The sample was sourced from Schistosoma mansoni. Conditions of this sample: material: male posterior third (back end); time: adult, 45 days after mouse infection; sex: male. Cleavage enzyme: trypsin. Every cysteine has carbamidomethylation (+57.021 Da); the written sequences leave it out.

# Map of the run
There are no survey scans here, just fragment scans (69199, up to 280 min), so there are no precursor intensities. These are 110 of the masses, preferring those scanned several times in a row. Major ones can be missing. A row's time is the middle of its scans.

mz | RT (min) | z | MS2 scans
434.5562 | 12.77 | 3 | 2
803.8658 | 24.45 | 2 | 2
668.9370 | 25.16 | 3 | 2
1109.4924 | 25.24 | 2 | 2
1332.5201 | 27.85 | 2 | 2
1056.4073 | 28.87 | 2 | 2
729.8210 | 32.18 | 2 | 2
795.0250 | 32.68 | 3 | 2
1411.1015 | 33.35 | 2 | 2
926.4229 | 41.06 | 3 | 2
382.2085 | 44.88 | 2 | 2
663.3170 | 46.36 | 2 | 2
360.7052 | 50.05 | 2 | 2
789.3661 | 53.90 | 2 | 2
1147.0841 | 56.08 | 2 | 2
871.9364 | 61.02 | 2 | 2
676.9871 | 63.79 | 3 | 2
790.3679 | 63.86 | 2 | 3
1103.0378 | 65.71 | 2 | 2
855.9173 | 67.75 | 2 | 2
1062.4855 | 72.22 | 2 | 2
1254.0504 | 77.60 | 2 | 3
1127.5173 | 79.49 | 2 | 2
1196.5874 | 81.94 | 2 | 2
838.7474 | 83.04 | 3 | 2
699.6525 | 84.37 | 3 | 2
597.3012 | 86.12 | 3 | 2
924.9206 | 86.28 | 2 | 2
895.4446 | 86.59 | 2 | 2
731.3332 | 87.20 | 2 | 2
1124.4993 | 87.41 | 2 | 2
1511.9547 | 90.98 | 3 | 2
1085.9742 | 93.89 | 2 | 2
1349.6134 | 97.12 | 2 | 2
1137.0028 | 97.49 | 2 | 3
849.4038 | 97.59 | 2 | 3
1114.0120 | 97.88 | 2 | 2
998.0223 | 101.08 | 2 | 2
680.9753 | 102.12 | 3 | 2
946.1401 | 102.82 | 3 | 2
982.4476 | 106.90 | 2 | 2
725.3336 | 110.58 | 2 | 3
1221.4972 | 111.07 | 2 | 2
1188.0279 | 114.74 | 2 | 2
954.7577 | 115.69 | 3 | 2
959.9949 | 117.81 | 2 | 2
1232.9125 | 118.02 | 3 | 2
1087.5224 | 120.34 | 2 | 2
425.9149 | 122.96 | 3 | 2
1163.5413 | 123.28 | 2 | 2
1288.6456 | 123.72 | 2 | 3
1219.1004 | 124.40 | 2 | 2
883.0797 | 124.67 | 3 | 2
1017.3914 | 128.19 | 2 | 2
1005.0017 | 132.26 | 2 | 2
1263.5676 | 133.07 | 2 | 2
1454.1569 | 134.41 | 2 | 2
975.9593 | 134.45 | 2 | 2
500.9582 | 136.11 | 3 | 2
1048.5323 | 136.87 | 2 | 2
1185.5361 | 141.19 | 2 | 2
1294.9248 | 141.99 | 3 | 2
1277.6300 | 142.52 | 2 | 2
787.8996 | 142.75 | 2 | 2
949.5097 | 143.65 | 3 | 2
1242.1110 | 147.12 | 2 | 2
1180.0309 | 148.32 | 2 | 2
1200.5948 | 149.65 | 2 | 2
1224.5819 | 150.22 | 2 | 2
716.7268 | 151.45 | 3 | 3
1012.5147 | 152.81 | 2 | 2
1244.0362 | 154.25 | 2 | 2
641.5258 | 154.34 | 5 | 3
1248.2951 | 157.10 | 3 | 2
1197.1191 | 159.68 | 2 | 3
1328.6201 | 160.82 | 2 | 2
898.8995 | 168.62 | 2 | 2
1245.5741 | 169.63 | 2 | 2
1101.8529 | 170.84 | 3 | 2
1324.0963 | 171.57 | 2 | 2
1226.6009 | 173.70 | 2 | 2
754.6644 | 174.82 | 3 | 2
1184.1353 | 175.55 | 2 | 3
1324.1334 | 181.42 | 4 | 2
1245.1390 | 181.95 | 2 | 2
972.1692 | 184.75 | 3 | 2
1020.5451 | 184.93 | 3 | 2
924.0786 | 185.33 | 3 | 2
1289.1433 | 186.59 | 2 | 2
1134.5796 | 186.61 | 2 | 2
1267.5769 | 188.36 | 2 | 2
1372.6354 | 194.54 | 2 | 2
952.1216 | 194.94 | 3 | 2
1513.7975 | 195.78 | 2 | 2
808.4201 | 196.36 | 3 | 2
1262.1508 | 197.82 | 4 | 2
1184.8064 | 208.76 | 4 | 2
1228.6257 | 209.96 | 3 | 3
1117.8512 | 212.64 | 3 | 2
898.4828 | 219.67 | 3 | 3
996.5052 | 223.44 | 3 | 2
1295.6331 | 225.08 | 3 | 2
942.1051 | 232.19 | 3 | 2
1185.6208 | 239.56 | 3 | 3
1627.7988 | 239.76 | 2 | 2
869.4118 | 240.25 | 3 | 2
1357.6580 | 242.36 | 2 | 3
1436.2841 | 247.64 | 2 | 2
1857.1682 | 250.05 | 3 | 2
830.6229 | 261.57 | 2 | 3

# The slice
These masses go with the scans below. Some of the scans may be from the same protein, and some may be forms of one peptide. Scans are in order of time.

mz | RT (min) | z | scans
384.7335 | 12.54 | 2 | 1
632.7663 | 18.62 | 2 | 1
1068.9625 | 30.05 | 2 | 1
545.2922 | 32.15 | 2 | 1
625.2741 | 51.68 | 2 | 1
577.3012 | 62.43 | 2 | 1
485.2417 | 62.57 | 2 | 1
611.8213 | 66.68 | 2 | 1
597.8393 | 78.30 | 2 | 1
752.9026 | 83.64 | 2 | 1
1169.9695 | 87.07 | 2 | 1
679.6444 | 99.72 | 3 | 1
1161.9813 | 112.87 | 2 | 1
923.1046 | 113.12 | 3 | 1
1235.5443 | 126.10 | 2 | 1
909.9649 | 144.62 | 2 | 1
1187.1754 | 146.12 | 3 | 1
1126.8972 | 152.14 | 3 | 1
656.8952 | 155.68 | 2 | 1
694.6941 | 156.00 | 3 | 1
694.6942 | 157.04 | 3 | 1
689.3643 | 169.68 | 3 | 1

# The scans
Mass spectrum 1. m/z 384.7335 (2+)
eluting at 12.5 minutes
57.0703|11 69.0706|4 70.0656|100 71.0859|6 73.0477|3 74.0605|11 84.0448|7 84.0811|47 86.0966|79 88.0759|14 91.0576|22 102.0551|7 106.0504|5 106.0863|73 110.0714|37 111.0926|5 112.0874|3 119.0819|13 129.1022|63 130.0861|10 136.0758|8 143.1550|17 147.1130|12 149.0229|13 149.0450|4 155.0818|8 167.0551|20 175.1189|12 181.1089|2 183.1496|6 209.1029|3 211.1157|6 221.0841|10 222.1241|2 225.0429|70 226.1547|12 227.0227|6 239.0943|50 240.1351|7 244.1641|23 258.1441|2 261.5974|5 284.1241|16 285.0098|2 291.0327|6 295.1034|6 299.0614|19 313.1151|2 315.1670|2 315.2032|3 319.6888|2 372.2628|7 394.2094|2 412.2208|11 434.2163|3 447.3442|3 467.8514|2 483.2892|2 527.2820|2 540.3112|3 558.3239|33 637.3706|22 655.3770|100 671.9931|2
Explained peaks: 147.1130 [y1 +K], 244.1641 [y2 +P], 372.2628 [y3 +K], 558.3239 [y5 +GE], 655.3770 [y6 +P], 129.1022 [y1-H2O], 130.0861 [y1-NH3], 226.1547 [y2-H2O], 483.2892 [y4-H2O], 540.3112 [y5-H2O], 637.3706 [y6-H2O], 183.1496 [a2], 284.1241 [internal PGE], 315.1670 [internal GEK], 412.2208 [internal PGEK], 70.0656 [immonium P], 84.0448 [immonium E-H2O], 84.0811 [immonium K-NH3], 86.0966 [immonium L/I], 102.0551 [immonium E]
Putative peptide: LPGEKPK (confidence 0.99)
Protein: Sh3 domain-binding glutamic acid-rich-like protein (G4VTS1)

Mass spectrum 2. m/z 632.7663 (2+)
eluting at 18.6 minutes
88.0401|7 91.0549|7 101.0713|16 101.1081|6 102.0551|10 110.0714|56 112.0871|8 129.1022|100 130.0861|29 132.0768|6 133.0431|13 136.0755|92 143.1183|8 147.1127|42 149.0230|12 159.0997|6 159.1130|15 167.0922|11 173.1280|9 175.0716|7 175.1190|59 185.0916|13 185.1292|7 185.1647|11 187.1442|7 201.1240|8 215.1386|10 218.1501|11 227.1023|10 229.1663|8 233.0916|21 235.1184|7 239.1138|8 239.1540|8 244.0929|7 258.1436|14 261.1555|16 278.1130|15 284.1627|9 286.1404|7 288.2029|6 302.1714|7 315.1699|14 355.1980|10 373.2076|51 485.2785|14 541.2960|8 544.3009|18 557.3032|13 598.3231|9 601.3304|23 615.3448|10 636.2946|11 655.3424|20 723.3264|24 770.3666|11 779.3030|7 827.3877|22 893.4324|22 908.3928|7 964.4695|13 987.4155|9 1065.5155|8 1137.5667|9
Explained peaks: 147.1127 [y1 +K], 373.2076 [y3 +PE], 541.2960 [y5 +PA], 598.3231 [y6 +G], 655.3424 [y7 +G], 770.3666 [y8 +N[+0.9840]], 827.3877 [y9 +G], 987.4155 [y10 +C], 278.1130 [b2 +YN], 129.1022 [y1-H2O], 130.0861 [y1-NH3], 258.1436 [y2-H2O], 355.1980 [y3-H2O], 101.1081 [immonium K], 102.0551 [immonium E], 133.0431 [immonium C(cam)], 136.0755 [immonium Y]
Putative peptide: YNCGN[+0.9840]GGPAPEK (confidence 0.99)
Protein: phosphoglucomutase (alpha-D-glucose-1,6-bisphosphate-dependent) (A0A5K4FE41)

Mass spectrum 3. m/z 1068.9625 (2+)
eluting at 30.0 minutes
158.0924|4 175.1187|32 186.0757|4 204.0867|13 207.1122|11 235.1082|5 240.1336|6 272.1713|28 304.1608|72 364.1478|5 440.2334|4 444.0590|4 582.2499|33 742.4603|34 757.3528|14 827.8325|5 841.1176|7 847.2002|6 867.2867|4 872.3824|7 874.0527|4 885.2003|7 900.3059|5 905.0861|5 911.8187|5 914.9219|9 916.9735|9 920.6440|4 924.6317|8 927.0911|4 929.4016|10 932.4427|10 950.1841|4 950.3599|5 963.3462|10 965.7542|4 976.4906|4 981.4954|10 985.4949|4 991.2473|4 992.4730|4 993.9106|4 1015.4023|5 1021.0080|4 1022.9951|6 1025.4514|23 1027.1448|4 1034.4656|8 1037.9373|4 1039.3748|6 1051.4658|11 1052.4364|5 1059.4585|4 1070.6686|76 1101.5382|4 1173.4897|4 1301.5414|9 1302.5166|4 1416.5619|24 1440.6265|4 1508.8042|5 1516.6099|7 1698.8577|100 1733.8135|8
Explained peaks: 175.1187 [y1 +R], 440.2334 [y3 +HQ], 757.3528 [y6 +STE], 872.3824 [y7 +D], 929.4016 [y8 +G], 1301.5414 [y11 +ENE], 1416.5619 [y12 +D], 235.1082 [b2 +SF], 364.1478 [b3 +E], 158.0924 [y1-NH3], 207.1122 [a2], 1059.4585 [precursor-H2O^2]
Putative peptide: SFEEKVDENEGDSTEHQR picked at isotope +1 (confidence 0.98)
Protein: Sh3 domain-binding glutamic acid-rich-like protein (G4VTS1)

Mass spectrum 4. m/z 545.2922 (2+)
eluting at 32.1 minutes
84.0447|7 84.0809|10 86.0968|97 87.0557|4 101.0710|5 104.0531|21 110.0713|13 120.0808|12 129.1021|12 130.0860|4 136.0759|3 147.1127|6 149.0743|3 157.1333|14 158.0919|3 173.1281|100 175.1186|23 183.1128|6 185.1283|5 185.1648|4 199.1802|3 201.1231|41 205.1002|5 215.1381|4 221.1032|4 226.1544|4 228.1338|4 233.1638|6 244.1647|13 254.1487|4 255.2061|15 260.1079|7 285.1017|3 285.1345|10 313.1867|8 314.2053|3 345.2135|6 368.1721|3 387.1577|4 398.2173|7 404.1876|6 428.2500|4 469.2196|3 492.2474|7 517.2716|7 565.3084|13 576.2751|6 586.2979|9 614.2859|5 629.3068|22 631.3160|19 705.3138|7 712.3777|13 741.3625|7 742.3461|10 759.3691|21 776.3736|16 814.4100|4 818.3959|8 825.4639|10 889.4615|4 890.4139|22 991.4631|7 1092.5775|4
Explained peaks: 147.1127 [y1 +K], 244.1647 [y2 +P], 345.2135 [y3 +T], 492.2474 [y4 +M[+15.9949]], 629.3068 [y5 +H], 776.3736 [y6 +F], 889.4615 [y7 +I], 201.1231 [b2 +SI], 314.2053 [b3 +I], 129.1021 [y1-H2O], 130.0860 [y1-NH3], 226.1544 [y2-H2O], 428.2500 [y4-CH4SO], 565.3084 [y5-CH4SO], 712.3777 [y6-CH4SO], 825.4639 [y7-CH4SO], 183.1128 [b2-H2O], 173.1281 [a2], 285.1017 [internal HM[+15.9949]], 285.1345 [internal FH], 398.2173 [internal IFH], 84.0809 [immonium K-NH3], 86.0968 [immonium L/I], 104.0531 [immonium M], 110.0713 [immonium H], 120.0808 [immonium F]
Putative peptide: SIIFHM[+15.9949]TPK (confidence 0.99)
Protein: Putative profilin splice variant 4 (PFN1, G4VTE3)
Apparently also in the isolation window: VTMQNLNDR/2 at m/z 545.77, with 175.1186 [y1], 404.1876 [y3], 517.2716 [y4], 631.3160 [y5], 759.3691 [y6], 890.4139 [y7], 991.4631 [y8]

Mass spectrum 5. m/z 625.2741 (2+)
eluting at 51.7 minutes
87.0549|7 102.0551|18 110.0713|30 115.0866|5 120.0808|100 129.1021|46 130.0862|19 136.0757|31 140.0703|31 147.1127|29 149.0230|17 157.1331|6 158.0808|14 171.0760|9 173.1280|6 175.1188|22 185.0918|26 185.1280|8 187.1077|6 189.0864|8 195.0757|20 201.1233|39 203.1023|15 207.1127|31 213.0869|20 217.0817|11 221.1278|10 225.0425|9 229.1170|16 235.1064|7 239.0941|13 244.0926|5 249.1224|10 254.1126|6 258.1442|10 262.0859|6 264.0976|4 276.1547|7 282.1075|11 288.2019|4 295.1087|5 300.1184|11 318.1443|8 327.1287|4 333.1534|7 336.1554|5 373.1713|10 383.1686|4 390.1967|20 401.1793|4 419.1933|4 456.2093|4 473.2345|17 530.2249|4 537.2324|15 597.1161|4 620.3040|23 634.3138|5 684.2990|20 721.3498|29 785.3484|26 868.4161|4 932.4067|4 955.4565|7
Explained peaks: 147.1127 [y1 +K], 276.1547 [y2 +E], 390.1967 [y3 +N], 537.2324 [y4 +M[+15.9949]], 684.2990 [y5 +F], 785.3484 [y6 +T], 932.4067 [y7 +F], 129.1021 [y1-H2O], 130.0862 [y1-NH3], 258.1442 [y2-H2O], 373.1713 [y3-NH3], 473.2345 [y4-CH4SO], 620.3040 [y5-CH4SO], 721.3498 [y6-CH4SO], 868.4161 [y7-CH4SO], 213.0869 [b2-H2O], 300.1184 [b3-H2O], 102.0551 [a1], 203.1023 [a2], 318.1443 [internal TSF-H2O], 336.1554 [internal TSF], 87.0549 [immonium N], 120.0808 [immonium F]
Putative peptide: ETSFTFM[+15.9949]NEK (confidence 0.99)
Protein: Putative profilin splice variant 4 (PFN1, G4VTE3)

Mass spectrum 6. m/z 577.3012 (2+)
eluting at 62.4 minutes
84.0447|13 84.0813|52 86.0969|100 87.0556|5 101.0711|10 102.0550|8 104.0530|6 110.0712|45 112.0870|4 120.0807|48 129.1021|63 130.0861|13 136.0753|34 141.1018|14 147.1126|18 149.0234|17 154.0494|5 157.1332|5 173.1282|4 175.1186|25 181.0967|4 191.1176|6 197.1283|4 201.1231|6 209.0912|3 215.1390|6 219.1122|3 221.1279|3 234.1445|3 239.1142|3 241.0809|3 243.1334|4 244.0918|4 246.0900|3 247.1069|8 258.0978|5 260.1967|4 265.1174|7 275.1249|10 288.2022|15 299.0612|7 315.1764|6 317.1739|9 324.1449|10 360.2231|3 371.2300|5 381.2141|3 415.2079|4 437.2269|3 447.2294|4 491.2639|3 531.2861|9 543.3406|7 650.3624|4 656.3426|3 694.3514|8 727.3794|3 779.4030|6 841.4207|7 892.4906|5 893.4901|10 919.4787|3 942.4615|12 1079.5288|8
Explained peaks: 147.1126 [y1 +K], 260.1967 [y2 +L], 129.1021 [y1-H2O], 130.0861 [y1-NH3], 371.2300 [y3-H2O], 381.2141 [y6-NH3^2], 84.0447 [immonium E-H2O], 84.0813 [immonium K-NH3], 86.0969 [immonium L/I], 102.0550 [immonium E], 120.0807 [immonium F]
Putative peptide: KCSLFEELK (confidence 0.80)
Protein: Sh3 domain-binding glutamic acid-rich-like protein (G4VTS1), if the peptide is right

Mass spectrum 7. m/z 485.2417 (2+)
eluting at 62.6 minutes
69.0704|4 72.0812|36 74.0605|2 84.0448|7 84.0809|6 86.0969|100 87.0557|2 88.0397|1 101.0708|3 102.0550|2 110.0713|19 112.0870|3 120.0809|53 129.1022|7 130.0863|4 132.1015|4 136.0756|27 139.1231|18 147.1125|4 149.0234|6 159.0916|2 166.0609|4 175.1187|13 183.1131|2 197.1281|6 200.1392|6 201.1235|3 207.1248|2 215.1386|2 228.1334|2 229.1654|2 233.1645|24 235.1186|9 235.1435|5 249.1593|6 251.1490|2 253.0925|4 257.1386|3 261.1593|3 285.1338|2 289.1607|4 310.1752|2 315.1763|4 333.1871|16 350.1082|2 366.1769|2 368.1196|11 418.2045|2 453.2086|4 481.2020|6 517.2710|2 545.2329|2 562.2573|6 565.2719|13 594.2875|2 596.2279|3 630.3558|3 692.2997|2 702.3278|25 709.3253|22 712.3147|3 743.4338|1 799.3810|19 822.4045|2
Explained peaks: 175.1187 [y1 +R], 333.1871 [y3 +GT], 562.2573 [y5 +ND], 709.3253 [y6 +F], 822.4045 [y7 +I], 261.1593 [b2 +FI], 315.1763 [y3-H2O], 545.2329 [y5-NH3], 692.2997 [y6-NH3], 233.1645 [a2], 74.0605 [immonium T], 86.0969 [immonium L/I], 87.0557 [immonium N], 88.0397 [immonium D], 112.0870 [immonium R-NH3], 120.0809 [immonium F]
Putative peptide: FIFNDGTR (confidence 0.99)
Protein: phosphoglucomutase (alpha-D-glucose-1,6-bisphosphate-dependent) (A0A5K4FE41)

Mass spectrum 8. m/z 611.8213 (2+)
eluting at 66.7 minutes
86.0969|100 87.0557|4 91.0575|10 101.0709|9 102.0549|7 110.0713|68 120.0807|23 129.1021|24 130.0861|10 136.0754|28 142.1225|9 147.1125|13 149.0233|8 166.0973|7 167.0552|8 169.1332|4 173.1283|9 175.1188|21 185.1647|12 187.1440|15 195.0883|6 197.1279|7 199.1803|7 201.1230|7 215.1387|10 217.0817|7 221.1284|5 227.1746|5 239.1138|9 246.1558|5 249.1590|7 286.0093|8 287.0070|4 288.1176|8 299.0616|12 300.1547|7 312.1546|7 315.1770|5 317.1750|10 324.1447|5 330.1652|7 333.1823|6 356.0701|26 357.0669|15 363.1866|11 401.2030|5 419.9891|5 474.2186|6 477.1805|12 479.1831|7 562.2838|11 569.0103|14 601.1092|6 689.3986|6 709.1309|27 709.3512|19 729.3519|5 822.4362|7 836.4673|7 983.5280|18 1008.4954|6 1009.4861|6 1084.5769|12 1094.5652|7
Explained peaks: 147.1125 [y1 +K], 363.1866 [y3 +SE], 562.2838 [y5 +AQ], 709.3512 [y6 +F], 822.4362 [y7 +I], 1008.4954 [y9 +DA], 215.1387 [b2 +LT], 330.1652 [b3 +D], 401.2030 [b4 +A], 129.1021 [y1-H2O], 130.0861 [y1-NH3], 474.2186 [y4-NH3], 197.1279 [b2-H2O], 312.1546 [b3-H2O], 187.1440 [a2], 288.1176 [internal TDA], 300.1547 [internal DAI], 86.0969 [immonium L/I], 101.0709 [immonium Q], 102.0549 [immonium E], 120.0807 [immonium F]
Putative peptide: LTDAIFAQSEK (confidence 0.99)
Protein: phosphoglucomutase (alpha-D-glucose-1,6-bisphosphate-dependent) (A0A5K4FE41)

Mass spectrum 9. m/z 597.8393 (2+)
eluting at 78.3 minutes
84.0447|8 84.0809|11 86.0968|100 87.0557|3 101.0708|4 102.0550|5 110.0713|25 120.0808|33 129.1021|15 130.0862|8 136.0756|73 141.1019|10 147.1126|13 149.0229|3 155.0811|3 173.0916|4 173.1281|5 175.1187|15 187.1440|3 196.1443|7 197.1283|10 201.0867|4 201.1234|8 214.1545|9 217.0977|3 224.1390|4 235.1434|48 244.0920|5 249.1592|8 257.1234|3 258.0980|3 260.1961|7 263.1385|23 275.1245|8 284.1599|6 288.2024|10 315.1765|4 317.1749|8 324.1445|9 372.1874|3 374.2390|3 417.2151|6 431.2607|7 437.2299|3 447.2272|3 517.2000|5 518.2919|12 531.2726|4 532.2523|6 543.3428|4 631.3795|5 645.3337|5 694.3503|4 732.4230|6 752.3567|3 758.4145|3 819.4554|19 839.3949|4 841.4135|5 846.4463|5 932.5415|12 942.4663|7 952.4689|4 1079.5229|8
Explained peaks: 147.1126 [y1 +K], 260.1961 [y2 +L], 374.2390 [y3 +N], 431.2607 [y4 +G], 518.2919 [y5 +S], 631.3795 [y6 +L], 732.4230 [y7 +T], 819.4554 [y8 +S], 932.5415 [y9 +I], 263.1385 [b2 +VY], 129.1021 [y1-H2O], 130.0862 [y1-NH3], 235.1434 [a2], 173.1281 [internal IS-CO], 201.1234 [internal IS], 372.1874 [internal LSGN], 84.0809 [immonium K-NH3], 86.0968 [immonium L/I], 87.0557 [immonium N], 136.0756 [immonium Y]
Putative peptide: VYISTLSGNLK (confidence 0.99)
Protein: Sh3 domain-binding glutamic acid-rich-like protein (G4VTS1)

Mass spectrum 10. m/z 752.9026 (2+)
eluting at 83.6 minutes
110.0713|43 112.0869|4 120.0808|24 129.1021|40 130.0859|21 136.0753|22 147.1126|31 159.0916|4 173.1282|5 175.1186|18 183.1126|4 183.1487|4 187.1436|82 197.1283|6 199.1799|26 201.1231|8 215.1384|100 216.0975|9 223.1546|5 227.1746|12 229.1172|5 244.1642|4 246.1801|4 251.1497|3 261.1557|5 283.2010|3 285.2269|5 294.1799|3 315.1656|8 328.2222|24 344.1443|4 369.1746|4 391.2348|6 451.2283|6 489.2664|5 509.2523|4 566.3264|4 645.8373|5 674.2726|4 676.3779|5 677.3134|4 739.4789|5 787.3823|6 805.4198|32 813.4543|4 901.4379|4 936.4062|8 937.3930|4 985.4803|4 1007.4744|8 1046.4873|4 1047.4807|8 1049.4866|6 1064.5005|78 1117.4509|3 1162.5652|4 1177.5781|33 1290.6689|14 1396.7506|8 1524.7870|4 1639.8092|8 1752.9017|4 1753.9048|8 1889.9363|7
Explained peaks: 147.1126 [y1 +K], 294.1799 [y2 +F], 391.2348 [y3 +P], 676.3779 [y5 +RE], 805.4198 [y6 +E], 1007.4744 [y8 +SD], 1064.5005 [y9 +G], 1177.5781 [y10 +I], 1290.6689 [y11 +L], 645.8373 [y11^2], 215.1384 [b2 +TL], 328.2222 [b3 +L], 129.1021 [y1-H2O], 130.0859 [y1-NH3], 1046.4873 [y9-H2O], 1047.4807 [y9-NH3], 197.1283 [b2-H2O], 187.1436 [a2], 199.1799 [internal LL-CO], 227.1746 [internal LL], 112.0869 [immonium R-NH3], 120.0808 [immonium F]
Putative peptide: TLLIGSDEREPFK (confidence 0.99)
Protein: phosphoglucomutase (alpha-D-glucose-1,6-bisphosphate-dependent) (A0A5K4FE41)

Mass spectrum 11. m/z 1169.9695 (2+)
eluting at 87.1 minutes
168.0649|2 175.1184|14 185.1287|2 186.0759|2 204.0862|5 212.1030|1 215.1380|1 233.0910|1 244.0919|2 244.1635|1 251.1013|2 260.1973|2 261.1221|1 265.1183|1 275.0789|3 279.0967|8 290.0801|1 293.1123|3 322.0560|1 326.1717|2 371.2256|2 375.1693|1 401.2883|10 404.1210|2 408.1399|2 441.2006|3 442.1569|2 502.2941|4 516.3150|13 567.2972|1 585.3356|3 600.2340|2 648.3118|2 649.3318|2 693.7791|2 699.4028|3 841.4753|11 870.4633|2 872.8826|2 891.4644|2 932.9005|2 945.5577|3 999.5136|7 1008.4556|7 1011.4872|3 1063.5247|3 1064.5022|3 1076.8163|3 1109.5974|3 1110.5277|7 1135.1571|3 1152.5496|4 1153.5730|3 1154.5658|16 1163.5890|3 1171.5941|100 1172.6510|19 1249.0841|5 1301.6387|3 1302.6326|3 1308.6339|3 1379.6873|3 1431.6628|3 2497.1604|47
Explained peaks: 260.1973 [y2 +LK], 502.2941 [y4 +NQ], 649.3318 [y5 +M[+15.9949]], 891.4644 [y7 +EI], 1063.5247 [y9 +GD], 279.0967 [b2 +YD], 442.1569 [b3 +Y], 371.2256 [y3-NH3], 585.3356 [y5-CH4SO], 999.5136 [y9-CH4SO], 251.1013 [a2]
Putative peptide: YDYENCESSQGDEIM[+15.9949]NQLK (confidence 0.90)
Protein: phosphoglucomutase (alpha-D-glucose-1,6-bisphosphate-dependent) (A0A5K4FE41)

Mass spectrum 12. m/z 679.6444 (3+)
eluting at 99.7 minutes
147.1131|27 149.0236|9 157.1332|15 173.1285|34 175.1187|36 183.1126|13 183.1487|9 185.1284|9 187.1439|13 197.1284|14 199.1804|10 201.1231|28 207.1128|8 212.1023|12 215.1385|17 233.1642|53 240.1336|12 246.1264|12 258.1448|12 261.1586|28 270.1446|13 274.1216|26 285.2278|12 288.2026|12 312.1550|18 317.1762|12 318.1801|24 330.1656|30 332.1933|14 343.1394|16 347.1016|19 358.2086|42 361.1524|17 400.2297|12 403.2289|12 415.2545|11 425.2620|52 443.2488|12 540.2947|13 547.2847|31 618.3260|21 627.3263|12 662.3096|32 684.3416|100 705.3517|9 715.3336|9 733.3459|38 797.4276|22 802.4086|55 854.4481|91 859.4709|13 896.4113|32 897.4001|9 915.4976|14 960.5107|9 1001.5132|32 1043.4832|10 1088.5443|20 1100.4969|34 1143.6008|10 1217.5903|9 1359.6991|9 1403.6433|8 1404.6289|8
Explained peaks: 175.1187 [y1 +R], 288.2026 [y2 +I], 425.2620 [y3 +H], 540.2947 [y4 +D], 627.3263 [y5 +S], 684.3416 [y6 +G], 797.4276 [y7 +I], 854.4481 [y8 +G], 1001.5132 [y9 +F], 1088.5443 [y10 +S], 1217.5903 [y11 +E], 1403.6433 [y13 +GE], 274.1216 [b2 +LC], 361.1524 [b3 +S], 343.1394 [b3-H2O], 246.1264 [a2], 240.1336 [internal IGS-H2O], 258.1448 [internal IGS], 318.1801 [internal FGI], 347.1016 [internal CGE]
Putative peptide: LCSLCGEESFGIGSDHIR (confidence 0.99)
Protein: phosphoglucomutase (alpha-D-glucose-1,6-bisphosphate-dependent) (A0A5K4FE41)

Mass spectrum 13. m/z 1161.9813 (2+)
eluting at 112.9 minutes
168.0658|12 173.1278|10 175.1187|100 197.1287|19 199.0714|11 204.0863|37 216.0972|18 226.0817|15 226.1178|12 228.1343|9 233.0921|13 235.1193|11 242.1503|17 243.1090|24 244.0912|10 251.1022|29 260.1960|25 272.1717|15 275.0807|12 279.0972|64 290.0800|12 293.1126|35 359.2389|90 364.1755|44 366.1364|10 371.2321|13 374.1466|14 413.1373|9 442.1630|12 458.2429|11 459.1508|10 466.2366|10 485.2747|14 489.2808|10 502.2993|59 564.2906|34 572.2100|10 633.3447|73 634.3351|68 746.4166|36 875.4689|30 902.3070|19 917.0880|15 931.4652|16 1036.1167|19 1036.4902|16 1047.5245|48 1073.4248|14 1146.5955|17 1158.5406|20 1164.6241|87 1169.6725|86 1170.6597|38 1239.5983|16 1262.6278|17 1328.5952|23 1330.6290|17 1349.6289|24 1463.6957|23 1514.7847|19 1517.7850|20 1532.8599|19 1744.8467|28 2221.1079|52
Relative to scan 11, this peptide measures about 15.98 Da lighter. Shared peaks include scan 11's b2, b3, y2 and y4. Moved by the same mass: that scan's y5 to 633.3447, y7 to 875.4689, y9 to 1047.5245.
Explained peaks: 260.1960 [y2 +LK], 502.2993 [y4 +NQ], 633.3447 [y5 +M], 746.4166 [y6 +I], 875.4689 [y7 +E], 1047.5245 [y9 +GD], 1262.6278 [y11 +SQ], 1349.6289 [y12 +S], 279.0972 [b2 +YD], 442.1630 [b3 +Y], 371.2321 [y3-NH3], 485.2747 [y4-NH3], 1158.5406 [y10-NH3], 251.1022 [a2]
Putative peptide: YDYENCESSQGDEIMNQLK (confidence 0.99)
Protein: phosphoglucomutase (alpha-D-glucose-1,6-bisphosphate-dependent) (A0A5K4FE41)

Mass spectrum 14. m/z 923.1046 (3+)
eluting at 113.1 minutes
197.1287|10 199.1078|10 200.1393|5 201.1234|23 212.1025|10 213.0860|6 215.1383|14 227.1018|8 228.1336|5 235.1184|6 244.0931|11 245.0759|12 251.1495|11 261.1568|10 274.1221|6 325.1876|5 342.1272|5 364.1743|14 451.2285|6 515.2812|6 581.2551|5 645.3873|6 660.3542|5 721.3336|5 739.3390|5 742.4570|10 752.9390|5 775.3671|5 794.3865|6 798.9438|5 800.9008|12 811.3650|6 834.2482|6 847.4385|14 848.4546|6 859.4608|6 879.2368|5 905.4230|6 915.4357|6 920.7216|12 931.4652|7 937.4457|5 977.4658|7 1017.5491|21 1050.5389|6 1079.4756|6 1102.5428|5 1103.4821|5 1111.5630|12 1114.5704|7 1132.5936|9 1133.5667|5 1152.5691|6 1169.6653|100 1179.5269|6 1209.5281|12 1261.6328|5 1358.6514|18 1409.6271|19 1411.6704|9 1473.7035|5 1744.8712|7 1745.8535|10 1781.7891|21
Explained peaks: -
Putative peptide: none found

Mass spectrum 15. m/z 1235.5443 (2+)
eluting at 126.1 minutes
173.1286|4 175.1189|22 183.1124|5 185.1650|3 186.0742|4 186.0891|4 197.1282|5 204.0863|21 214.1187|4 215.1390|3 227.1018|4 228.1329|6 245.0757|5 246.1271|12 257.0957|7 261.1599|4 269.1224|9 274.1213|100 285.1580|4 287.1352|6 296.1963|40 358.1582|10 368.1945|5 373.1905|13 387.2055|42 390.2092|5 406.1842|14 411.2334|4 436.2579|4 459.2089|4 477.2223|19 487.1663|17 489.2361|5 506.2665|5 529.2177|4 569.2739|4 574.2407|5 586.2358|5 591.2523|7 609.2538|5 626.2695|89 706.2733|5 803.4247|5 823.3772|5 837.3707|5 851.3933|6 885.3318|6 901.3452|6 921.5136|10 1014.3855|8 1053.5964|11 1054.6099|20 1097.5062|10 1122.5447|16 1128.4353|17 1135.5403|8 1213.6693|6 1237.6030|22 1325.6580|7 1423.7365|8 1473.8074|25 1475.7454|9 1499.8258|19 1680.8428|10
Explained peaks: 529.2177 [y5], 626.2695 [y6 +P], 1014.3855 [y9 +NCN], 1128.4353 [y10 +N], 274.1213 [b2 +LC], 387.2055 [b3 +L], 246.1271 [a2], 269.1224 [internal NPG], 287.1352 [internal GQT], 373.1905 [internal CLV], 406.1842 [internal PGNH], 477.2223 [internal PGNHA]
Putative peptide: LCLVGQTIDDNLNNCNPGNHAM (confidence 0.90)
Protein: Putative profilin splice variant 4 (PFN1, G4VTE3)

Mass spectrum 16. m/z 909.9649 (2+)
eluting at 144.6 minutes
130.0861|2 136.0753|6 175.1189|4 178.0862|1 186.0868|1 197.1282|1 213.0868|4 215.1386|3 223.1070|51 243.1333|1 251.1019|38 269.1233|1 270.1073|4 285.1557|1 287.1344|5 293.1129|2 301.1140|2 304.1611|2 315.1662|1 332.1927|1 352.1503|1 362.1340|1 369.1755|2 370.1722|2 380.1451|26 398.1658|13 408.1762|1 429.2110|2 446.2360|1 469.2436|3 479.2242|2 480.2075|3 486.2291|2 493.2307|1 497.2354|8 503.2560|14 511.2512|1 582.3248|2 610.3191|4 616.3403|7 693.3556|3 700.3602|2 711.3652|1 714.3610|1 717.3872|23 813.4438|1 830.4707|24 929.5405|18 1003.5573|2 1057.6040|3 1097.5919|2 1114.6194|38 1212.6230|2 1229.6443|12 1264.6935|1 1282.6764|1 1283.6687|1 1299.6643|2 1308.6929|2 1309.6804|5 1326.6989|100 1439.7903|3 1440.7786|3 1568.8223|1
Explained peaks: -
Putative peptide: no confident match

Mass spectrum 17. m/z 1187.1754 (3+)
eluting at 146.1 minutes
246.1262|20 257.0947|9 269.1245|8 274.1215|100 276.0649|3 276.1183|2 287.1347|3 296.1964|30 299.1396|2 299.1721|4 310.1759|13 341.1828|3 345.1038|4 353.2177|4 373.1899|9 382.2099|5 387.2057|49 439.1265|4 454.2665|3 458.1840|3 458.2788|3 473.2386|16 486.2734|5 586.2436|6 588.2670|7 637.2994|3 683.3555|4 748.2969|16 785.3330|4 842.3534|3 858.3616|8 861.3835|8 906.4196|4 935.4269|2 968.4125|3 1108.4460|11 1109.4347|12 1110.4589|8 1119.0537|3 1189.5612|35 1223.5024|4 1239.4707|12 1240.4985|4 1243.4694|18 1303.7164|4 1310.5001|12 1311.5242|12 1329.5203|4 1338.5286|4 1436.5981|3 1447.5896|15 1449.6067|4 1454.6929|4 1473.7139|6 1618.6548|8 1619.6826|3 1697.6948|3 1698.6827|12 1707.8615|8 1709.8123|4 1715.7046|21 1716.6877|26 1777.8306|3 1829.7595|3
Relative to scan 15, this peptide measures about 1089.43 Da heavier. The peaks in common include scan 15's b2 and b3. Shifted by that mass: that scan's y5 to 1618.6548 (y13 here), y6 to 1715.7046 (y14 here).
Explained peaks: 310.1759 [y2 +YK], 473.2386 [y3 +Y], 588.2670 [y4 +D], 748.2969 [y5 +C], 861.3835 [y6 +I], 1108.4460 [y8 +SC], 1239.4707 [y9 +M], 1310.5001 [y10 +A], 1447.5896 [y11 +H], 1618.6548 [y13 +GN], 1715.7046 [y14 +P], 858.3616 [y14^2], 1829.7595 [y15 +N], 1109.4347 [y18^2 +NNC], 274.1215 [b2 +LC], 387.2057 [b3 +L], 486.2734 [b4 +V], 1697.6948 [y14-H2O], 1698.6827 [y14-NH3], 1329.5203 [y22-NH3^2], 1436.5981 [y24-NH3^2], 246.1262 [a2], 458.2788 [a4], 269.1245 [internal NPG], 276.0649 [internal CD], 287.1347 [internal GQT], 345.1038 [internal DDN], 373.1899 [internal CLV], 439.1265 [internal CDY]
Putative peptide: LCLVGQTIDDNLNNCNPGNHAMSCICDYYK (confidence 0.99)
Protein: Putative profilin splice variant 4 (PFN1, G4VTE3)

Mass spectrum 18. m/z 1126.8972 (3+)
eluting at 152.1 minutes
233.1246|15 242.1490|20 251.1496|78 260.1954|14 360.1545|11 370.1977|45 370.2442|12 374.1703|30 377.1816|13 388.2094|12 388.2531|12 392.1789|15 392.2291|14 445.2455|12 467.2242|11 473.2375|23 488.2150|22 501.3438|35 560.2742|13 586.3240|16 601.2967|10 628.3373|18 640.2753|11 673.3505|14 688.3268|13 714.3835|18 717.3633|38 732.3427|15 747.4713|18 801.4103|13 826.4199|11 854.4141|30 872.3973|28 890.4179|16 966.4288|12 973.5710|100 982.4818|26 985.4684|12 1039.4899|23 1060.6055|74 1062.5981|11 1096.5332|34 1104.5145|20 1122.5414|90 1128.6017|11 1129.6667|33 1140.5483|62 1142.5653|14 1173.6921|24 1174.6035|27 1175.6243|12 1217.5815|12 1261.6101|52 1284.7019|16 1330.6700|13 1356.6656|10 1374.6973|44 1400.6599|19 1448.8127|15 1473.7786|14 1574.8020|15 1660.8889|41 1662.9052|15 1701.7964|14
Explained peaks: 260.1954 [y2 +LK], 388.2531 [y3 +Q], 501.3438 [y4 +L], 747.4713 [y6 +FV], 973.5710 [y8 +PE], 1060.6055 [y9 +S], 1173.6921 [y10 +L], 1448.8127 [y12 +FQ], 1660.8889 [y14 +PD], 251.1496 [b2 +HL], 388.2094 [b3 +H], 717.3633 [b6 +ITD], 854.4141 [b7 +H], 982.4818 [b8 +Q], 1039.4899 [b9 +G], 1140.5483 [b10 +T], 1400.6599 [b12 +PY], 370.2442 [y3-H2O], 1284.7019 [y11-NH3], 370.1977 [b3-H2O], 242.1490 [b4-H2O^2], 1122.5414 [b10-H2O], 360.1545 [internal PDF], 374.1703 [internal PEF], 467.2242 [internal HITD], 473.2375 [internal PEFV], 488.2150 [internal PDFQ], 586.3240 [internal PEFVL], 601.2967 [internal PDFQL], 688.3268 [internal PDFQLS], 714.3835 [internal PEFVLQ]
Putative peptide: HLHITDHQGTPYGSSSPDFQLSPEFVLQLK (confidence 0.99)
Protein: Putative profilin splice variant 4 (PFN1, G4VTE3)

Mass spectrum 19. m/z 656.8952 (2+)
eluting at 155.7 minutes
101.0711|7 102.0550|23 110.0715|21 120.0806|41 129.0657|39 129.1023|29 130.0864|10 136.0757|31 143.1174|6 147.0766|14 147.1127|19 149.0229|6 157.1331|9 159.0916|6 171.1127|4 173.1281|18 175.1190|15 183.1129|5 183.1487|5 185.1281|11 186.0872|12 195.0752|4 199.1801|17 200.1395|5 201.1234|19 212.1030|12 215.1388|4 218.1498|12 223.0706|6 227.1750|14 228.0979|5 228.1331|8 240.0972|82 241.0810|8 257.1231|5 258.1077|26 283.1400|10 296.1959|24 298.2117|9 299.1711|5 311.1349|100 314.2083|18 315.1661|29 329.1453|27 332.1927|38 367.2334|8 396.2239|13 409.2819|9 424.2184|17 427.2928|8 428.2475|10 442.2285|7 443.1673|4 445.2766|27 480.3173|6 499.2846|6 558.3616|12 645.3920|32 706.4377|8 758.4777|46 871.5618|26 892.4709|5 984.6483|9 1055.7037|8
Explained peaks: 147.1127 [y1 +K], 218.1498 [y2 +A], 332.1927 [y3 +N], 445.2766 [y4 +L], 558.3616 [y5 +L], 645.3920 [y6 +S], 758.4777 [y7 +L], 871.5618 [y8 +I], 984.6483 [y9 +L], 258.1077 [b2 +EQ], 329.1453 [b3 +A], 442.2285 [b4 +L], 129.1023 [y1-H2O], 130.0864 [y1-NH3], 200.1395 [y2-H2O], 201.1234 [y2-NH3], 315.1661 [y3-NH3], 428.2475 [y4-NH3], 240.0972 [b2-H2O], 241.0810 [b2-NH3], 311.1349 [b3-H2O], 424.2184 [b4-H2O], 102.0550 [a1], 157.1331 [internal AL-CO], 185.1281 [internal AL], 186.0872 [internal NA], 199.1801 [internal LI-CO], 227.1750 [internal LI], 228.1331 [internal LN], 296.1959 [internal ILS-H2O], 298.2117 [internal ALI], 299.1711 [internal LNA], 314.2083 [internal ILS], 427.2928 [internal LILS], 101.0711 [immonium Q]
Putative peptide: EQALILSLLNAK (confidence 0.99)
Protein: Sh3 domain-binding glutamic acid-rich-like protein (G4VTS1)

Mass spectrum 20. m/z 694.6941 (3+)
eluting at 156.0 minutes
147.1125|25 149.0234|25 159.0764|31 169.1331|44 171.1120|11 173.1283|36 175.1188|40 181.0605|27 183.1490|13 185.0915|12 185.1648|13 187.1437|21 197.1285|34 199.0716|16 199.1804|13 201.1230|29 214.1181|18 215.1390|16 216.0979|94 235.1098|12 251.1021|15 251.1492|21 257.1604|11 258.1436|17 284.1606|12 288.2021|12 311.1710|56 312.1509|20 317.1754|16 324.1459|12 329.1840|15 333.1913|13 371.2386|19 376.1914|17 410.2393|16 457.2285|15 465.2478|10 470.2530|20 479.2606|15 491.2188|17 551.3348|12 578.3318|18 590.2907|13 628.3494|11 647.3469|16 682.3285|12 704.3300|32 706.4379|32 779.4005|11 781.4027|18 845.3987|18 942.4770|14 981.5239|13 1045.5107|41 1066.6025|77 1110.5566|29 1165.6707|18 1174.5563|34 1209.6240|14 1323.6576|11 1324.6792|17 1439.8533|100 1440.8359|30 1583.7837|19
Explained peaks: 147.1125 [y1 +K], 333.1913 [y2 +W], 470.2530 [y3 +H], 845.3987 [y6 +VM[+15.9949]E], 1045.5107 [y8 +SI], 1174.5563 [y9 +E], 1583.7837 [y13], 216.0979 [b2 +SQ], 329.1840 [b3 +I], 682.3285 [y5-CH4SO], 781.4027 [y6-CH4SO], 1110.5566 [y9-CH4SO], 1209.6240 [y10-CH4SO], 199.0716 [b2-NH3], 311.1710 [b3-H2O], 312.1509 [b3-NH3], 578.3318 [b6-H2O], 410.2393 [internal PVNV]
Putative peptide: SQIGLPVNVESIVM[+15.9949]EHWK (confidence 0.99)
Protein: phosphoglucomutase (alpha-D-glucose-1,6-bisphosphate-dependent) (A0A5K4FE41)

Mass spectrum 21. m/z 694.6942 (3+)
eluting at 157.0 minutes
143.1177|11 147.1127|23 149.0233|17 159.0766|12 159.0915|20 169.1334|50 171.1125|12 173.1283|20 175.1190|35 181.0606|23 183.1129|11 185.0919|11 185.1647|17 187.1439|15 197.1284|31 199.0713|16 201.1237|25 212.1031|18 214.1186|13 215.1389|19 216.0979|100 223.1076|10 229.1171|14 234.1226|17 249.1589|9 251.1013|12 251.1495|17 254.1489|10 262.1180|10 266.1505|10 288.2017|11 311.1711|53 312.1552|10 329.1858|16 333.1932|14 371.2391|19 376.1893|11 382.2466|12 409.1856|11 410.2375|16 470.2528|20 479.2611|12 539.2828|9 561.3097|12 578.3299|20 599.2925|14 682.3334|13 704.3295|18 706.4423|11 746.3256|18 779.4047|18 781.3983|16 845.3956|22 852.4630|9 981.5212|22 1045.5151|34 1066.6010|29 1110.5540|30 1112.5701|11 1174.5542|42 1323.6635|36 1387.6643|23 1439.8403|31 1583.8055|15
The same precursor as scan 20. Shared peaks include that scan's b3, y1, y2, y3, y6, y8, y9 and y13.
Explained peaks: 147.1127 [y1 +K], 333.1932 [y2 +W], 470.2528 [y3 +H], 599.2925 [y4 +E], 746.3256 [y5 +M[+15.9949]], 845.3956 [y6 +V], 1045.5151 [y8 +SI], 1174.5542 [y9 +E], 1387.6643 [y11 +NV], 1583.8055 [y13 +PV], 216.0979 [b2 +SQ], 329.1858 [b3 +I], 682.3334 [y5-CH4SO], 781.3983 [y6-CH4SO], 981.5212 [y8-CH4SO], 1110.5540 [y9-CH4SO], 1323.6635 [y11-CH4SO], 199.0713 [b2-NH3], 311.1711 [b3-H2O], 312.1552 [b3-NH3], 578.3299 [b6-H2O], 410.2375 [internal PVNV], 539.2828 [internal PVNVE], 159.0915 [immonium W]
Putative peptide: SQIGLPVNVESIVM[+15.9949]EHWK (confidence 0.99)
Protein: phosphoglucomutase (alpha-D-glucose-1,6-bisphosphate-dependent) (A0A5K4FE41)

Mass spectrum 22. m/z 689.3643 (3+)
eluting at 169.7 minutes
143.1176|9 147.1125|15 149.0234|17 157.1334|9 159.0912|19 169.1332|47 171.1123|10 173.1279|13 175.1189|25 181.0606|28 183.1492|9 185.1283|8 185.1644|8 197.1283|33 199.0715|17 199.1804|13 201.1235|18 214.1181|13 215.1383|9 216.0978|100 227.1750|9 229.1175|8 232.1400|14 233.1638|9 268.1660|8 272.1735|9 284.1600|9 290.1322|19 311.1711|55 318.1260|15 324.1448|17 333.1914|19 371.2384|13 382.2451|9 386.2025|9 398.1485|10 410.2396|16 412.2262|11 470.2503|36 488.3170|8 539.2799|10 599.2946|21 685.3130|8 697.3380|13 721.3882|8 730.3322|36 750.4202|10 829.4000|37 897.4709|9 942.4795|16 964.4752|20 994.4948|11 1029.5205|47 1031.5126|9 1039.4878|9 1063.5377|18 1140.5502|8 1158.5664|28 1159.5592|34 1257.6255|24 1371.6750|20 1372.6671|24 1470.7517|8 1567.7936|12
Against scan 20, the neutral mass is about 15.99 Da lighter. Recurring here: that scan's b2, y1, y2 and y3. Shifted by that mass: that scan's y6 to 829.4000, y8 to 1029.5205, y9 to 1158.5664, y13 to 1567.7936.
Explained peaks: 147.1125 [y1 +K], 333.1914 [y2 +W], 470.2503 [y3 +H], 599.2946 [y4 +E], 730.3322 [y5 +M], 829.4000 [y6 +V], 942.4795 [y7 +I], 1029.5205 [y8 +S], 1158.5664 [y9 +E], 1257.6255 [y10 +V], 1371.6750 [y11 +N], 1470.7517 [y12 +V], 1567.7936 [y13 +P], 216.0978 [b2 +SQ], 386.2025 [b4 +IG], 1140.5502 [y9-H2O], 199.0715 [b2-NH3], 311.1711 [b3-H2O], 143.1176 [internal IG-CO], 169.1332 [internal PV-CO], 171.1123 [internal IG], 173.1279 [internal SI-CO], 197.1283 [internal PV], 201.1235 [internal SI], 214.1181 [internal VN], 229.1175 [internal VE], 268.1660 [internal GLP], 324.1448 [internal HW], 398.1485 [internal MEH], 410.2396 [internal PVNV], 539.2799 [internal PVNVE], 159.0912 [immonium W], 1372.6671 [y11+i]
Putative peptide: SQIGLPVNVESIVMEHWK (confidence 0.99)
Protein: phosphoglucomutase (alpha-D-glucose-1,6-bisphosphate-dependent) (A0A5K4FE41)

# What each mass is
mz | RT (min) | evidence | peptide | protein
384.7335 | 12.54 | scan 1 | LPGEKPK | Sh3 domain-binding glutamic acid-rich-like protein (G4VTS1)
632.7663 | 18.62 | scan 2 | YNCGN[+0.9840]GGPAPEK | phosphoglucomutase (alpha-D-glucose-1,6-bisphosphate-dependent) (A0A5K4FE41)
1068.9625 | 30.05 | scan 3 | SFEEKVDENEGDSTEHQR picked at isotope +1 | Sh3 domain-binding glutamic acid-rich-like protein (G4VTS1)
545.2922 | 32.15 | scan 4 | SIIFHM[+15.9949]TPK | PFN1
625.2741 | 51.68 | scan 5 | ETSFTFM[+15.9949]NEK | PFN1
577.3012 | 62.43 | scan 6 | KCSLFEELK (uncertain) | Sh3 domain-binding glutamic acid-rich-like protein (G4VTS1), if the peptide is right
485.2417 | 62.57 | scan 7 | FIFNDGTR | phosphoglucomutase (alpha-D-glucose-1,6-bisphosphate-dependent) (A0A5K4FE41)
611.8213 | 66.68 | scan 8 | LTDAIFAQSEK | phosphoglucomutase (alpha-D-glucose-1,6-bisphosphate-dependent) (A0A5K4FE41)
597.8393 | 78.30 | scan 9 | VYISTLSGNLK | Sh3 domain-binding glutamic acid-rich-like protein (G4VTS1)
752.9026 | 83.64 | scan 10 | TLLIGSDEREPFK | phosphoglucomutase (alpha-D-glucose-1,6-bisphosphate-dependent) (A0A5K4FE41)
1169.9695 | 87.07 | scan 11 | YDYENCESSQGDEIM[+15.9949]NQLK | phosphoglucomutase (alpha-D-glucose-1,6-bisphosphate-dependent) (A0A5K4FE41)
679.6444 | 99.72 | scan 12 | LCSLCGEESFGIGSDHIR | phosphoglucomutase (alpha-D-glucose-1,6-bisphosphate-dependent) (A0A5K4FE41)
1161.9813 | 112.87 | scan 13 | YDYENCESSQGDEIMNQLK | phosphoglucomutase (alpha-D-glucose-1,6-bisphosphate-dependent) (A0A5K4FE41)
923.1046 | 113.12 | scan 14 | unassigned | -
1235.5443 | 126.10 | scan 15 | LCLVGQTIDDNLNNCNPGNHAM | PFN1
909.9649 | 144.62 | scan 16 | unassigned | -
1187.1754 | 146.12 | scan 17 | LCLVGQTIDDNLNNCNPGNHAMSCICDYYK | PFN1
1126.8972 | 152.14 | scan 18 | HLHITDHQGTPYGSSSPDFQLSPEFVLQLK | PFN1
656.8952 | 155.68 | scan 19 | EQALILSLLNAK | Sh3 domain-binding glutamic acid-rich-like protein (G4VTS1)
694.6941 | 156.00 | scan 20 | SQIGLPVNVESIVM[+15.9949]EHWK | phosphoglucomutase (alpha-D-glucose-1,6-bisphosphate-dependent) (A0A5K4FE41)
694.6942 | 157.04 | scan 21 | SQIGLPVNVESIVM[+15.9949]EHWK | phosphoglucomutase (alpha-D-glucose-1,6-bisphosphate-dependent) (A0A5K4FE41)
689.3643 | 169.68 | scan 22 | SQIGLPVNVESIVMEHWK | phosphoglucomutase (alpha-D-glucose-1,6-bisphosphate-dependent) (A0A5K4FE41)

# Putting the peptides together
- Scans 1, 3, 9 and 19: 4 peptides of Sh3 domain-binding glutamic acid-rich-like protein (G4VTS1). These scans cover residues 5-15, 19-30, 95-101 and 162-179 of its 335 residues. Scan 6 may belong here too.
- Scans 2, 7, 8, 10, 11, 12, 13, 20, 21 and 22: 7 peptides of phosphoglucomutase (alpha-D-glucose-1,6-bisphosphate-dependent) (A0A5K4FE41). These scans cover residues 331-353, 410-422, 574-591, 610-627, 637-655 and 702-709 of its 772 residues.
- Scans 4, 5, 15, 17 and 18: 5 peptides of Putative profilin splice variant 4 (PFN1, G4VTE3). These scans cover residues 21-50, 58-67 and 86-124 of its 128 residues.